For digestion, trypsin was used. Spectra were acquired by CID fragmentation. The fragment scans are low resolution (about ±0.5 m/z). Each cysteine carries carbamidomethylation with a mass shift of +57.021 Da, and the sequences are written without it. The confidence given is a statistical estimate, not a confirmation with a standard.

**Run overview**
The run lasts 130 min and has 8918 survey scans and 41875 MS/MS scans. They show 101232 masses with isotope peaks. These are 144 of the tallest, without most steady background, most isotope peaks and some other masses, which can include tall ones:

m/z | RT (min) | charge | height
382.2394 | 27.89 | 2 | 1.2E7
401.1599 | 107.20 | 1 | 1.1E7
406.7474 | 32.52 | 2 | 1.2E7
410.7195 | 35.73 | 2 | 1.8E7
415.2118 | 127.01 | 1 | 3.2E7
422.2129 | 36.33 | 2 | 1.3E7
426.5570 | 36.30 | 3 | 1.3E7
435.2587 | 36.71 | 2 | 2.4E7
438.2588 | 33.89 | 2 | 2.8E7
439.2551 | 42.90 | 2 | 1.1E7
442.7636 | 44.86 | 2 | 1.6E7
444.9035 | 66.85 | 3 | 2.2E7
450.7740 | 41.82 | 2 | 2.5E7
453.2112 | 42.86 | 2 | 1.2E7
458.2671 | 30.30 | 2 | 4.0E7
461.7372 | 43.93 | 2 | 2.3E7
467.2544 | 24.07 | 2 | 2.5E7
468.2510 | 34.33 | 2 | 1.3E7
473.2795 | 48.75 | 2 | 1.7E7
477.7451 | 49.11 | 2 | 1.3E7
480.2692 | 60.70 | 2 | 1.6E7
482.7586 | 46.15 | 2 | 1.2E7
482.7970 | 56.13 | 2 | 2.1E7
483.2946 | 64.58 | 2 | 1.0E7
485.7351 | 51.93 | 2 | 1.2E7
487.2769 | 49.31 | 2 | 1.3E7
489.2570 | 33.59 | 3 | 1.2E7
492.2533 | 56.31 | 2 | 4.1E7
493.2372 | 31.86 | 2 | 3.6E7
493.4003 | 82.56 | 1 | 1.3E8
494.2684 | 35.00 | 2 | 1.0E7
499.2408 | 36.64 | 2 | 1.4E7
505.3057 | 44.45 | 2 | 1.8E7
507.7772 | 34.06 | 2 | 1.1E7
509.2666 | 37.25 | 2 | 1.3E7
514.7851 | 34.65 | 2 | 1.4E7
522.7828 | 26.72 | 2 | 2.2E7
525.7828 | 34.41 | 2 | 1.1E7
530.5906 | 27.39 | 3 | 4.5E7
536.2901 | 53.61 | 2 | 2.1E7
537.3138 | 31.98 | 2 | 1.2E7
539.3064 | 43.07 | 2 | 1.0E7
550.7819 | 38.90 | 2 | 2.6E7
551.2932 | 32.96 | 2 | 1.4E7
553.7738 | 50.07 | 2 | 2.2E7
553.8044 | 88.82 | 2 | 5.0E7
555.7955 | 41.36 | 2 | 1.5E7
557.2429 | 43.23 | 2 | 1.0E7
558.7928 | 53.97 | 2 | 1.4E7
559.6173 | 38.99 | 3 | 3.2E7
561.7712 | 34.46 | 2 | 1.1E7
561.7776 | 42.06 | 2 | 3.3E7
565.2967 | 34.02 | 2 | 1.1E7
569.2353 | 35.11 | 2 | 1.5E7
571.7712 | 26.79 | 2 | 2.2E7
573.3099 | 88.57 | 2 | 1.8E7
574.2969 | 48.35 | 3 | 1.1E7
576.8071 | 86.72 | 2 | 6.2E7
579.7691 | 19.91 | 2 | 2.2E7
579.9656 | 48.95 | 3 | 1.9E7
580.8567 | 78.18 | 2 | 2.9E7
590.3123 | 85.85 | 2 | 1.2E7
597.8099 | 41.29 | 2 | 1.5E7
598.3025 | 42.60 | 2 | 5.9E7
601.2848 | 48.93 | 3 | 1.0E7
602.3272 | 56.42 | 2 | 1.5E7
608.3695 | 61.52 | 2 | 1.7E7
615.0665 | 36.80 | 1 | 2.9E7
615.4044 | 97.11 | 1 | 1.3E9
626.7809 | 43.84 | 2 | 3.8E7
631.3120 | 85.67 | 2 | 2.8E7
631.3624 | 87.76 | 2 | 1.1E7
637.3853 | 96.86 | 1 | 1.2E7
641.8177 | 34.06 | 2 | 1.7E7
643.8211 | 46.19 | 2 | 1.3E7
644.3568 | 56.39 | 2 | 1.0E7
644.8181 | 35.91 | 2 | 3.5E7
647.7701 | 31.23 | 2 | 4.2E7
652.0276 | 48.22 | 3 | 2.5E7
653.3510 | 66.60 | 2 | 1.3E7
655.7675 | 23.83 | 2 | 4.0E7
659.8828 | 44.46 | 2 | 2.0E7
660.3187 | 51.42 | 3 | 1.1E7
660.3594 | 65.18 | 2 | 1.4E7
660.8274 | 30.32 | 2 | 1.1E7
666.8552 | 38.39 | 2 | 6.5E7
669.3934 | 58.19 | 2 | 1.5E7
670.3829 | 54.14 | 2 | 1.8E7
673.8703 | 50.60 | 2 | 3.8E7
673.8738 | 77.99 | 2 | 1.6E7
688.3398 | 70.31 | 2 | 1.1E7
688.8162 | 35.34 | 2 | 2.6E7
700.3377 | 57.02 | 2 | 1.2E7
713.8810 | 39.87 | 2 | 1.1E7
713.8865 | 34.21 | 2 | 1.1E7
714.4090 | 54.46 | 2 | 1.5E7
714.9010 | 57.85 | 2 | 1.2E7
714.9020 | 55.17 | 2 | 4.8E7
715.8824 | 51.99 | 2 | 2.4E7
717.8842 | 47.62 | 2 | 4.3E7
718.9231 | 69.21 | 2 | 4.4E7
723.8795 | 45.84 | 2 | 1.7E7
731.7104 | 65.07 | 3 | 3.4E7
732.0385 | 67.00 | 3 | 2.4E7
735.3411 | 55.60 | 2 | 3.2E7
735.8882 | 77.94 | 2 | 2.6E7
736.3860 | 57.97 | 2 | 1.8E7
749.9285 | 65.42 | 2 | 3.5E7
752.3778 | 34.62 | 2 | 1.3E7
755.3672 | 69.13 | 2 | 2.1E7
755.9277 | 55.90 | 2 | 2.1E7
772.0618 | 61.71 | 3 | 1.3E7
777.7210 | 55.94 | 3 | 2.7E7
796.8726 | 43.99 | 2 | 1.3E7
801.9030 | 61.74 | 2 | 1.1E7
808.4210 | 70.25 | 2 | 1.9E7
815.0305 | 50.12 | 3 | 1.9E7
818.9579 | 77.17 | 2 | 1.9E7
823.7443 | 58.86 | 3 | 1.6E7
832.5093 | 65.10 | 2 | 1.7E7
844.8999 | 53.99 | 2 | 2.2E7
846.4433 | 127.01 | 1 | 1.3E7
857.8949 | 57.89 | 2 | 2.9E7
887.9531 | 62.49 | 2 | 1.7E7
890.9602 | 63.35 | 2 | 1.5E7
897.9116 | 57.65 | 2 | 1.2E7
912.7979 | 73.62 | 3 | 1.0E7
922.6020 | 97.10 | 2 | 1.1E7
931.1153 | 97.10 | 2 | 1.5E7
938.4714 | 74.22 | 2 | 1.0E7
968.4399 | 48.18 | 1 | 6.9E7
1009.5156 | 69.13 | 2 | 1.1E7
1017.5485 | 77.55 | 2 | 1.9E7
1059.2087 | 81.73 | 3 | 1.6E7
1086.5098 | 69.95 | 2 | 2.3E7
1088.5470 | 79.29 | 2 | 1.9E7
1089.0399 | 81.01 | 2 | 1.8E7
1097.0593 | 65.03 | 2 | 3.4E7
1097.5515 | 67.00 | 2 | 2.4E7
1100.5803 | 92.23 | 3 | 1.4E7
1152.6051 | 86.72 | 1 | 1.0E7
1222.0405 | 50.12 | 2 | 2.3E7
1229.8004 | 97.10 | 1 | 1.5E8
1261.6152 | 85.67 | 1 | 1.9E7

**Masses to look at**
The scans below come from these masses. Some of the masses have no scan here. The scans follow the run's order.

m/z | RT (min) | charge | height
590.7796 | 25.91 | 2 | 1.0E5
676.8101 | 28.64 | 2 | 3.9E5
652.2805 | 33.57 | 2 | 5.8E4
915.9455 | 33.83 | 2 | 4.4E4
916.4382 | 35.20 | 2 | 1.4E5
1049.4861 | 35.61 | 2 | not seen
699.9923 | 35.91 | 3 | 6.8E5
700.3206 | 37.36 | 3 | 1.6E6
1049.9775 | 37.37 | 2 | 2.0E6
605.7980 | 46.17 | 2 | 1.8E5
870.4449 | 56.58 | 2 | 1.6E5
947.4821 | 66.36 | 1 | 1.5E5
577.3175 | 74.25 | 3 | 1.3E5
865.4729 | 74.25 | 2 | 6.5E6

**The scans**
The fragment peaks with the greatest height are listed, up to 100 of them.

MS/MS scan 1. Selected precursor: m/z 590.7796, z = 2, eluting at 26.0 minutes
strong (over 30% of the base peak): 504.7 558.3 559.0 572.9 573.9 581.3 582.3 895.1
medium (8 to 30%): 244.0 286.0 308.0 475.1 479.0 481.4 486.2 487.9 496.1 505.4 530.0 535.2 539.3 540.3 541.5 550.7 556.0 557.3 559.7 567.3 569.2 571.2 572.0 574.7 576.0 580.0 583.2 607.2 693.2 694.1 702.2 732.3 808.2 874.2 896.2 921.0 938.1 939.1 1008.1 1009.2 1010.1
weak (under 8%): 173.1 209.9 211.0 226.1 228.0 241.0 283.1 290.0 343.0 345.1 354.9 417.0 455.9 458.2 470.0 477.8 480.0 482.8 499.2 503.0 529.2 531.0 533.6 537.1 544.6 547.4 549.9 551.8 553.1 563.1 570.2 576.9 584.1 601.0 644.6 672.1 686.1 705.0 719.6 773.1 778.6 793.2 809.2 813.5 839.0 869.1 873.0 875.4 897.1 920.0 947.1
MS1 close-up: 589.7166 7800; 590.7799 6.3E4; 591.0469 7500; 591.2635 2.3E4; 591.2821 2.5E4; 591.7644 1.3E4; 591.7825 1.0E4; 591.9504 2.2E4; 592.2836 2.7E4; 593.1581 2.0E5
Peaks accounted for:
y(4)	479.0
y(6) +VD	693.2
y(7) +D	808.2
y(8) +S	895.1
y(9)(2+) +L	504.7
b(2) +TA	173.1
b(3) +L	286.0
b(7)	702.2
b(5)-H2O	470.0
b(6)-H2O	569.2
a(4)	345.1
prec-H2O(2+)	581.3
y(4) M+1	480.0
b(6)-H2O M+1	570.2
y(7) M+1	809.2
y(8) M+1	896.2
Top candidate: TALSDVDGQM[Oxidation]K
Confidence in the match: firm, 99%
Other contenders: none found

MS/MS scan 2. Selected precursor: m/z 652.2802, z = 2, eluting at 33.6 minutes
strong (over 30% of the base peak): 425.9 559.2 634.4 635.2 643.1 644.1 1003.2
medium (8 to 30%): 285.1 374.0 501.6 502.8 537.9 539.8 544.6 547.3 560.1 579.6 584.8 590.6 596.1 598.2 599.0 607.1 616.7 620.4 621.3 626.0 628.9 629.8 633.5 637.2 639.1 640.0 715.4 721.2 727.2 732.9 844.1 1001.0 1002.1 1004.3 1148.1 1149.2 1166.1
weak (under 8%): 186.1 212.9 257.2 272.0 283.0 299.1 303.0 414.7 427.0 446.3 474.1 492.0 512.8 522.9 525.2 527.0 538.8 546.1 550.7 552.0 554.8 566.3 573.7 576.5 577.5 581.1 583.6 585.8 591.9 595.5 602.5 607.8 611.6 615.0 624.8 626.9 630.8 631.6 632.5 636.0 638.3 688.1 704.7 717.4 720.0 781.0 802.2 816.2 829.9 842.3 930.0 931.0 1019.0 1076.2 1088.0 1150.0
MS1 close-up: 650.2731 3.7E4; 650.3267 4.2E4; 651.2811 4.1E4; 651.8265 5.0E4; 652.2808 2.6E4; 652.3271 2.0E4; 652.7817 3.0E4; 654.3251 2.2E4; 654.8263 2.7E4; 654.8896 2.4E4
Peaks accounted for:
y(2) +FH	303.0
y(3) +A	374.0
y(4) +E	502.8
y(8)	1019.0
y(9) +F	1166.1
b(7)	930.0
b(8) +A	1001.0
b(9) +F	1148.1
y(8)-NH3	1002.1
y(9)-NH3	1149.2
b(4)-H2O	554.8
prec-H2O(2+)	643.1
Top candidate: HFCQEVEAFH
Confidence in the match: tentative, 55%
Other contenders: other - tentative, 45%

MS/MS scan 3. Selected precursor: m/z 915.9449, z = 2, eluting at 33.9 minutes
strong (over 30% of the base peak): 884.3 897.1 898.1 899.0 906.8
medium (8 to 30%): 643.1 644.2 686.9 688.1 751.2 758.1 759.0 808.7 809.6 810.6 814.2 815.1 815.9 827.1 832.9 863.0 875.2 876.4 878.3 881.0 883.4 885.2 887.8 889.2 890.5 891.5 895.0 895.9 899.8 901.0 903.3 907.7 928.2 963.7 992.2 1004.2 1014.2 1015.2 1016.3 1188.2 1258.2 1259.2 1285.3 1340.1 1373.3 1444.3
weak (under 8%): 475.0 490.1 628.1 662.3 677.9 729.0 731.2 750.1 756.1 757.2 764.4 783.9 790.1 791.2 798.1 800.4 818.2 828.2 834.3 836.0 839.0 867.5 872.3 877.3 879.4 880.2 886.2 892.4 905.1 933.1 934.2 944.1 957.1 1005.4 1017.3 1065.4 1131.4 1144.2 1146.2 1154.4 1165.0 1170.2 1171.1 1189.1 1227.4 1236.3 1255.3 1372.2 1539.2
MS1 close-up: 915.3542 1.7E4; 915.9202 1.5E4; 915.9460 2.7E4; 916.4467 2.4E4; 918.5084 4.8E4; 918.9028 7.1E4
Peaks accounted for:
b(7)	688.1
b(9) +QS	903.3
prec-H2O(2+)	906.8
Top candidate: TLTAGEDQSNGNPASLAGK
Confidence in the match: firm, 99%
Other contenders: none found

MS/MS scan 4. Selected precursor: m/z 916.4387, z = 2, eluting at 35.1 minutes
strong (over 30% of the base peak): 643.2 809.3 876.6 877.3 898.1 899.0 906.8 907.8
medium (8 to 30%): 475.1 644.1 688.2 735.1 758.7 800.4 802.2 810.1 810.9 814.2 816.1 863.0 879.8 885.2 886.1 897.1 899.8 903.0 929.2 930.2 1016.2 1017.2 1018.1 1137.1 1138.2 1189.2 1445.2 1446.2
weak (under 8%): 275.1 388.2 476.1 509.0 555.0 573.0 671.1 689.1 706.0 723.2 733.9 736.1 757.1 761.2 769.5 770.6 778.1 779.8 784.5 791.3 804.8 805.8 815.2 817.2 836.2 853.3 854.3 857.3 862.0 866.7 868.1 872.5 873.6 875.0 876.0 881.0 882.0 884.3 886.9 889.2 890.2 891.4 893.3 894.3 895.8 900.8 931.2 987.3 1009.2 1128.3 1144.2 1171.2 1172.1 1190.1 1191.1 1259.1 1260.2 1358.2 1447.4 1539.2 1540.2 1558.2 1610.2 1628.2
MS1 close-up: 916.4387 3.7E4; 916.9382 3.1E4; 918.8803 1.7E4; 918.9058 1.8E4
Peaks accounted for:
y(3) +AGK	275.1
y(4) +L	388.2
y(5) +S	475.1
y(7) +PA	643.2
y(8) +N	757.1
y(9) +G	814.2
y(10) +N[Deamidated]	929.2
y(11) +S	1016.2
y(12) +Q	1144.2
y(16)(2+)	758.7
y(17)(2+) +T	809.3
b(6)	573.0
b(7) +D	688.2
b(8) +Q	816.1
b(9) +S	903.0
b(12) +N[Deamidated]GN	1189.2
y(17)-H2O(2+)	800.4
b(6)-H2O	555.0
b(9)-H2O	885.2
b(9)-NH3	886.1
b(12)-H2O	1171.2
y(5) M+1	476.1
b(7) M+1	689.1
y(9) M+1	815.2
b(8) M+1	817.2
b(9)-NH3 M+1	886.9
y(11) M+1	1017.2
b(12) M+1	1190.1
Top candidate: TLTAGEDQSN[Deamidated]GNPASLAGK
Confidence in the match: good, 95%
Other contenders: none found

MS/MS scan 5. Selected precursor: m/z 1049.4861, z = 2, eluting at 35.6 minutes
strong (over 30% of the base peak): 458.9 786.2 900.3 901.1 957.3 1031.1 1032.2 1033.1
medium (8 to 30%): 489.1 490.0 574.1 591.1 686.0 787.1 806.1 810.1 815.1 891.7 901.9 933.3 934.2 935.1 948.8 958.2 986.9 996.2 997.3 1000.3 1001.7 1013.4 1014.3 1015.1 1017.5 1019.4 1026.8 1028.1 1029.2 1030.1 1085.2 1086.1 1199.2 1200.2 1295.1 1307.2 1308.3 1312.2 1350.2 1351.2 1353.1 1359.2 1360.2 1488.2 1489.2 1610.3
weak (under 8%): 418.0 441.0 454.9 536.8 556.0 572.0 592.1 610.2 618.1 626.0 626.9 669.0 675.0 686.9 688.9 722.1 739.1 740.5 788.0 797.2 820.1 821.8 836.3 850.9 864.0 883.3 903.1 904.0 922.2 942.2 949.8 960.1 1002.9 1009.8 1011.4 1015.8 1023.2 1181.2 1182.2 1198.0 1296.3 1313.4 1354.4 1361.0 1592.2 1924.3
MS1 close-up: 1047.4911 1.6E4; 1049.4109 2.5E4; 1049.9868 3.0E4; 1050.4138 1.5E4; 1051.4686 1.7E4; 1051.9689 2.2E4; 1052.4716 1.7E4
Peaks accounted for:
y(3) +QDR	418.0
y(4) +A	489.1
y(5) +E	618.1
y(7) +PA	786.2
y(8) +N	900.3
y(9) +Q	1028.1
y(10) +G	1085.2
y(11) +N	1199.2
y(12) +C	1359.2
y(17)(2+)	957.3
b(6)	610.2
b(7) +E	739.1
b(9) +CN	1013.4
b(12) +GQN	1312.2
y(8)-NH3	883.3
y(9)-NH3	1011.4
b(7)-NH3	722.1
b(9)-NH3	996.2
y(7) M+1	787.1
y(8) M+1	901.1
y(11) M+1	1200.2
b(12) M+1	1313.4
Top candidate: AINPTLECNGQNPAEAQDR
Confidence in the match: firm, 99%
Other contenders: none found

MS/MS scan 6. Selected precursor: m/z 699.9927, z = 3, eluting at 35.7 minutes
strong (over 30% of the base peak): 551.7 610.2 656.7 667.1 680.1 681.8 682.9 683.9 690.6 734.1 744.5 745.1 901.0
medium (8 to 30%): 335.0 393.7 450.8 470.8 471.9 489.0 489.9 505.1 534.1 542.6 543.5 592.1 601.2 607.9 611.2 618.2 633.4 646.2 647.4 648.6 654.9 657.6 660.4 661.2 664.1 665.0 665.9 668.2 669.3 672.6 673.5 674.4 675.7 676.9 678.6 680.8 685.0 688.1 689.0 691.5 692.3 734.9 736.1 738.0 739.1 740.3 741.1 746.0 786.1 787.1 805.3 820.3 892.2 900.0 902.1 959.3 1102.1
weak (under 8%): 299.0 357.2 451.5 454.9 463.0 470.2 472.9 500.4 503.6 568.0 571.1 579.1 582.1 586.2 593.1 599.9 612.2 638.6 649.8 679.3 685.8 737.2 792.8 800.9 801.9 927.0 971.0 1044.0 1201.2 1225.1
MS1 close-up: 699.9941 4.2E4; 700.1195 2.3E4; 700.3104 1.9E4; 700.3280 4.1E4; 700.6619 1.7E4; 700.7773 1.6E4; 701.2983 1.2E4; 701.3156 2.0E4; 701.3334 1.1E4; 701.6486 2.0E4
Same neutral mass as scan 5, at another charge and at about the same time. Shared peaks include that scan's b(6), y(4), y(5) and y(7).
Peaks accounted for:
y(4)	489.0
y(5) +E	618.2
y(6) +A	689.0
y(7) +P	786.1
y(12)(2+)	680.1
y(13)(2+) +E	745.1
b(3) +AIN	299.0
b(6) +PTL	610.2
b(12)(2+)	656.7
b(15)(2+) +PAE	805.3
b(6)-H2O	592.1
y(4) M+1	489.9
b(6) M+1	611.2
y(7) M+1	787.1
Top candidate: AINPTLECNGQNPAEAQDR
Confidence in the match: firm, 99%
Other contenders: none found

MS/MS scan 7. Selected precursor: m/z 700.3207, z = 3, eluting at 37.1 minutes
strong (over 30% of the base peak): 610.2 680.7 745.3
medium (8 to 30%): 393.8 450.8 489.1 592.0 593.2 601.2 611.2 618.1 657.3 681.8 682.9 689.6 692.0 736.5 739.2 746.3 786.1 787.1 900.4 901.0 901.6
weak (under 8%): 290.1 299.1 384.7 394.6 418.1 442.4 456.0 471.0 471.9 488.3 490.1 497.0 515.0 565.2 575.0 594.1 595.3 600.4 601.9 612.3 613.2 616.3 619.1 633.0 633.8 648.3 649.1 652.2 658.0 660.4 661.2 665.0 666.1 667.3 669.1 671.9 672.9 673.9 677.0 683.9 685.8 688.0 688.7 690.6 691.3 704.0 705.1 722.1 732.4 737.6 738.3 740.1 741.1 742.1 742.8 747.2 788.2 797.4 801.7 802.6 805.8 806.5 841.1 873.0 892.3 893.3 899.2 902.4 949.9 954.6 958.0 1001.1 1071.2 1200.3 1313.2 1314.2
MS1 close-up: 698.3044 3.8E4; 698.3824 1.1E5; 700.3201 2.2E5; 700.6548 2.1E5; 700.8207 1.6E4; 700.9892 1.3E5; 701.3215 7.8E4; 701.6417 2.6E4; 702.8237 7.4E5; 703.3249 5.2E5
Relative to scan 5, this peptide measures about 0.98 Da heavier. Recurring here: scan 5's b(6), b(7), y(3), y(4), y(5), y(7) and y(8).
Peaks accounted for:
y(2) +DR	290.1
y(3) +Q	418.1
y(4) +A	489.1
y(5) +E	618.1
y(7) +PA	786.1
y(7)(2+)	393.8
y(8) +N	900.4
y(8)(2+)	450.8
y(11) +N[Deamidated]GQ	1200.3
y(12)(2+) +C	680.7
y(13)(2+) +E	745.3
y(14)(2+) +L	801.7
y(16)(2+) +PT	901.0
b(3) +AIN	299.1
b(5) +PT	497.0
b(6) +L	610.2
b(7) +E	739.2
b(8) +C	899.2
b(10) +N[Deamidated]G	1071.2
b(12)(2+) +QN	657.3
y(5)-NH3 or y(11)(2+)	601.2
y(4) M+1	490.1
b(6) M+1	611.2
y(5) M+1	619.1
b(7) M+1	740.1
y(7) M+1	787.1
Top candidate: AINPTLECN[Deamidated]GQNPAEAQDR
Confidence in the match: good, 90%
Other contenders: none found

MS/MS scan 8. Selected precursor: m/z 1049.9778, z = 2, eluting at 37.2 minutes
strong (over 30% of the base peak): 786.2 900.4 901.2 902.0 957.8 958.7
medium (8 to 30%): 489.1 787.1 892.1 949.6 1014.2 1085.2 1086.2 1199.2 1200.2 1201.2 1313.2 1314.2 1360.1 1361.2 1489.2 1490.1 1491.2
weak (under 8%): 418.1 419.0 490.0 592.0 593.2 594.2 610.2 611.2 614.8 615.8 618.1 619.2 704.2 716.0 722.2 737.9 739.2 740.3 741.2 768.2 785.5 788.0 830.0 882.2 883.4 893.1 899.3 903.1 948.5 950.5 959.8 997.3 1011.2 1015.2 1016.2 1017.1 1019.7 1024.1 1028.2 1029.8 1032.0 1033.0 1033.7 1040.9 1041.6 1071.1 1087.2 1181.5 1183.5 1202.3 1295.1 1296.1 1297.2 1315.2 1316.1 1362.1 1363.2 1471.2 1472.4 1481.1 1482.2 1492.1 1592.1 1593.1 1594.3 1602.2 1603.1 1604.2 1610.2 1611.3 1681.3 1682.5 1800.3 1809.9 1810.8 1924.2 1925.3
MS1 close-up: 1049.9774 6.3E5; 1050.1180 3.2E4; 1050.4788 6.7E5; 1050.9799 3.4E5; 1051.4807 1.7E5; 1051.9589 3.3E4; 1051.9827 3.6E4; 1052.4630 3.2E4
Same neutral mass as scan 7, in a different charge state and at about the same time. Shared peaks include that scan's b(6), b(7), y(3), y(4), y(5), y(7), y(11) and y(16)(2+).
Peaks accounted for:
y(3) +QDR	418.1
y(4) +A	489.1
y(5) +E	618.1
y(7) +PA	786.2
y(9) +QN	1028.2
y(10) +G	1085.2
y(11) +N[Deamidated]	1200.2
y(12) +C	1360.1
y(13) +E	1489.2
y(16)(2+) +PTL	901.2
y(17)(2+) +N	957.8
b(6)	610.2
b(7) +E	739.2
b(9) +CN[Deamidated]	1014.2
b(11) +GQ	1199.2
b(12) +N	1313.2
b(16)	1681.3
y(9)-NH3	1011.2
y(13)-H2O	1471.2
b(6)-H2O	592.0
b(6)-NH3	593.2
b(7)-NH3	722.2
b(12)-NH3	1296.1
y(16)-H2O(2+) or y(16)-NH3(2+)	892.1
prec-H2O(2+)	1040.9
y(3) M+1	419.0
y(4) M+1	490.0
b(6)-NH3 M+1	594.2
y(5) M+1	619.2
b(7) M+1	740.3
y(7) M+1	787.1
b(9) M+1	1015.2
y(11) M+1	1201.2
b(12)-NH3 M+1	1297.2
y(12) M+1	1361.2
y(13) M+1	1490.1
b(16) M+1	1682.5
Top candidate: AINPTLECN[Deamidated]GQNPAEAQDR
Confidence in the match: firm, 98%
Other contenders: none found

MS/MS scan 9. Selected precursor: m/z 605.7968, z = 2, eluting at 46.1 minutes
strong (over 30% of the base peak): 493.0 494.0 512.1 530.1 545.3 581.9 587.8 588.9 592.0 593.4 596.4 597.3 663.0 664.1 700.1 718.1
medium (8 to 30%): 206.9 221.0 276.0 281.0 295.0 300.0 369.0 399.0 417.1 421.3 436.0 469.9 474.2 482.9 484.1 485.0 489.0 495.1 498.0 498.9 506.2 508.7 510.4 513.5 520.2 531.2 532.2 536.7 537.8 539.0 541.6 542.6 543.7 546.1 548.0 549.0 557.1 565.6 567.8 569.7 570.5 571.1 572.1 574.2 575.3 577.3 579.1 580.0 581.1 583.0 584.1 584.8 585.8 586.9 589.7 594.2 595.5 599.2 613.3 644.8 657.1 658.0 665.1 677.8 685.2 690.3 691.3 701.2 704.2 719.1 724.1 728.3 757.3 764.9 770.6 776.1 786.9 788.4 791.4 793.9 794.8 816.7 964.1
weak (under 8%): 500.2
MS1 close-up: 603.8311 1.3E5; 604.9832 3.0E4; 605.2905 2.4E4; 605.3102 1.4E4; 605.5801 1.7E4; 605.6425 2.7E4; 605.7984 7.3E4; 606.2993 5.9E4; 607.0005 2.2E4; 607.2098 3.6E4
Peaks accounted for:
y(2) +TR	276.0
y(3) +C	436.0
y(4) +G	493.0
y(5) +V	592.0
y(6) +A	663.0
y(7) +L	776.1
b(5)	548.0
b(7) +AV	718.1
b(4)-H2O	417.1
b(5)-H2O	530.1
b(7)-H2O	700.1
prec-H2O(2+)	596.4
y(4) M+1	494.0
b(5)-H2O M+1	531.2
y(6) M+1	664.1
b(7)-H2O M+1	701.2
b(7) M+1	719.1
Top candidate: EGFTLAVGCTR
Confidence in the match: firm, 98%
Other contenders: none found

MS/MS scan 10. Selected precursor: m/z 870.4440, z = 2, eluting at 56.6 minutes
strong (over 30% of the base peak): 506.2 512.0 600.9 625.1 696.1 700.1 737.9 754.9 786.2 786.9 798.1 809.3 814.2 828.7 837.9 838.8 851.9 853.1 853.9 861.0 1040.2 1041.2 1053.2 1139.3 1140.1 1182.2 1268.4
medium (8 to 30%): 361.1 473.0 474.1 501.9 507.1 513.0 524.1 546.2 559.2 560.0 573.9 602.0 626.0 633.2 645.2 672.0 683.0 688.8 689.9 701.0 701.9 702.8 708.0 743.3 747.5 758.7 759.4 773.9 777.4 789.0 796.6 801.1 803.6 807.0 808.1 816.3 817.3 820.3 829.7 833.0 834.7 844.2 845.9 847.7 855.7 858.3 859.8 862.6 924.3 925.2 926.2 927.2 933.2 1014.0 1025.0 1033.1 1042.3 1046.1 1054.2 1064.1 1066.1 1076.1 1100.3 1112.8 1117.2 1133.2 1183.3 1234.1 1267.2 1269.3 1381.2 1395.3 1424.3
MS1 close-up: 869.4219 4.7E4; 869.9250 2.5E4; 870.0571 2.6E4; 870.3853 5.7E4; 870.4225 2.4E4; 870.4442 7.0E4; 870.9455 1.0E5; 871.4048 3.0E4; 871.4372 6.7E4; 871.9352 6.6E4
Peaks accounted for:
y(4)	506.2
y(7) +QEY	926.2
y(8) +N	1040.2
y(9) +V	1139.3
y(12)(2+) +LQQ	754.9
y(13)(2+) +C	834.7
b(4)	473.0
b(6) +QV	700.1
b(7) +N	814.2
b(8)-H2O	924.3
b(8)-NH3	925.2
prec-H2O(2+)	861.0
b(6) M+1	701.0
y(7) M+1	927.2
y(8) M+1	1041.2
Top candidate: ACLQQVNQEYFLVK
Confidence in the match: firm, 99%
Other contenders: none found

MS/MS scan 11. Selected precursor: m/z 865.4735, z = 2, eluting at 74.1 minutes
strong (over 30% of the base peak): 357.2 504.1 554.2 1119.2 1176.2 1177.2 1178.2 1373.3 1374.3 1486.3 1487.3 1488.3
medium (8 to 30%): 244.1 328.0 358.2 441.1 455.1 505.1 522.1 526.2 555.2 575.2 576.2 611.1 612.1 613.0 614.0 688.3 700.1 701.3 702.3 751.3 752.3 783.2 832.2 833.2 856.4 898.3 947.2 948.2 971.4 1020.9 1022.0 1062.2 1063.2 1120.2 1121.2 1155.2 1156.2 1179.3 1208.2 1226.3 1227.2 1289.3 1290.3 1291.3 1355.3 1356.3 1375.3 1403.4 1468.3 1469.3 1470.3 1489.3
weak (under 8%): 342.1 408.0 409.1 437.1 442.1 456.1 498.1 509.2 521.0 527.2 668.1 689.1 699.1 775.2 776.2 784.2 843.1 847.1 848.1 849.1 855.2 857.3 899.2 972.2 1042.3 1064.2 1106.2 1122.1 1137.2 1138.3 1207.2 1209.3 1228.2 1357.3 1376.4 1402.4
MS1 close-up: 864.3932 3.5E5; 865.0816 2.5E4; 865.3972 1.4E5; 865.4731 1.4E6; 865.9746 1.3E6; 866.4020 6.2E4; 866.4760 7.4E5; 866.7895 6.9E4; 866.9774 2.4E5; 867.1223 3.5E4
Peaks accounted for:
y(2) +PK	244.1
y(3) +I	357.2
y(4) +F	504.1
y(5) +A	575.2
y(6) +L	688.3
y(7) +S	775.2
y(8) +G	832.2
y(9) +D	947.2
y(10) +D	1062.2
y(11) +G	1119.2
y(12) +G	1176.2
y(13) +L	1289.3
y(14) +L	1402.4
y(15)(2+) +V	751.3
b(3) +VEV	328.0
b(4) +L	441.1
b(5) +L	554.2
b(6) +G	611.1
b(7) +G	668.1
b(8) +D	783.2
b(9) +D	898.3
b(11) +GS	1042.3
b(12) +L	1155.2
b(13) +A	1226.3
b(14) +F	1373.3
b(15) +I	1486.3
b(12)-H2O	1137.2
b(13)-H2O	1208.2
b(14)-H2O	1355.3
a(5)	526.2
prec-H2O(2+)	856.4
y(3) M+1	358.2
b(4) M+1	442.1
y(4) M+1	505.1
b(5) M+1	555.2
y(5) M+1	576.2
y(6) M+1	689.1
b(8) M+1	784.2
y(8) M+1	833.2
b(9) M+1	899.2
b(12) M+1	1156.2
b(13)-H2O M+1	1209.3
b(13) M+1	1227.2
b(14)-H2O M+1	1356.3
b(14) M+1	1374.3
b(15) M+1	1487.3
Top candidate: VEVLLGGDDGSLAFIPK
Confidence in the match: firm, 99%
Other contenders: none found

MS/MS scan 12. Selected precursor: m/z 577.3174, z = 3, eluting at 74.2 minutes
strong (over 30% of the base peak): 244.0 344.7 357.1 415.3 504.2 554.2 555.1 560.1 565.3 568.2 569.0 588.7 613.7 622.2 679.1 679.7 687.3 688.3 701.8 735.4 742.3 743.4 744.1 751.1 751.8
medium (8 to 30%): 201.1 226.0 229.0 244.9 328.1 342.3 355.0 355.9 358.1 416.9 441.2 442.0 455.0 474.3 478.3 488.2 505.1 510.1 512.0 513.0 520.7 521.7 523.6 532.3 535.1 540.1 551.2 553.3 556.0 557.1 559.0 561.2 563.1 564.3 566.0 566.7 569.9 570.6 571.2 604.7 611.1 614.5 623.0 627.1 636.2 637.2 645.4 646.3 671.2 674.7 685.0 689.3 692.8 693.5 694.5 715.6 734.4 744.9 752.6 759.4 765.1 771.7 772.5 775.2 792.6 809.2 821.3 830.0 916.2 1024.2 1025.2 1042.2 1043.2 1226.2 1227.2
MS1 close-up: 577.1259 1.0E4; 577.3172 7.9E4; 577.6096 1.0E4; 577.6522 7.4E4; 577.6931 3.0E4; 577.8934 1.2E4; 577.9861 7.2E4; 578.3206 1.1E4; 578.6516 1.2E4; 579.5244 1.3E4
Same neutral mass as scan 11, at another charge and at about the same time. Recurring here: that scan's b(3), b(4), b(5), y(2), y(3), y(4), y(6) and y(15)(2+).
Peaks accounted for:
y(2) +PK	244.0
y(3) +I	357.1
y(4) +F	504.2
y(6) +LA	688.3
y(6)(2+)	344.7
y(8)(2+) +GS	416.9
y(9)(2+) +D	474.3
y(11)(2+) +GD	560.1
y(12)(2+) +G	588.7
y(13)(2+) +L	645.4
y(14)(2+) +L	701.8
y(15)(2+) +V	751.1
b(2) +VE	229.0
b(3) +V	328.1
b(4) +L	441.2
b(5) +L	554.2
b(10)(2+)	478.3
b(13)(2+) +SLA	613.7
b(14)(2+) +F	687.3
b(15)(2+) +I	744.1
b(16)(2+) +P	792.6
prec-H2O(3+)	571.2
b(4) M+1	442.0
y(4) M+1	505.1
b(5) M+1	555.1
Top candidate: VEVLLGGDDGSLAFIPK
Confidence in the match: firm, 99%
Other contenders: none found

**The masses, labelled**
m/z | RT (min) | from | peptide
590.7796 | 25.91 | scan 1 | TALSDVDGQM[Oxidation]K
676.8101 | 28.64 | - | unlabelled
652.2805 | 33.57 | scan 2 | HFCQEVEAFH (uncertain)
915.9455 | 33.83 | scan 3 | TLTAGEDQSNGNPASLAGK
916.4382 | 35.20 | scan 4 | TLTAGEDQSN[Deamidated]GNPASLAGK
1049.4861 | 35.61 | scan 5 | AINPTLECNGQNPAEAQDR
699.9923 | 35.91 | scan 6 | AINPTLECNGQNPAEAQDR
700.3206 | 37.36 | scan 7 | AINPTLECN[Deamidated]GQNPAEAQDR
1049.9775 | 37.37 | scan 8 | AINPTLECN[Deamidated]GQNPAEAQDR
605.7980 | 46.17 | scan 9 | EGFTLAVGCTR
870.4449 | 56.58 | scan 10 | ACLQQVNQEYFLVK
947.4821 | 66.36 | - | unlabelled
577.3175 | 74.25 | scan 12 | VEVLLGGDDGSLAFIPK
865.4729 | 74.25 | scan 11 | VEVLLGGDDGSLAFIPK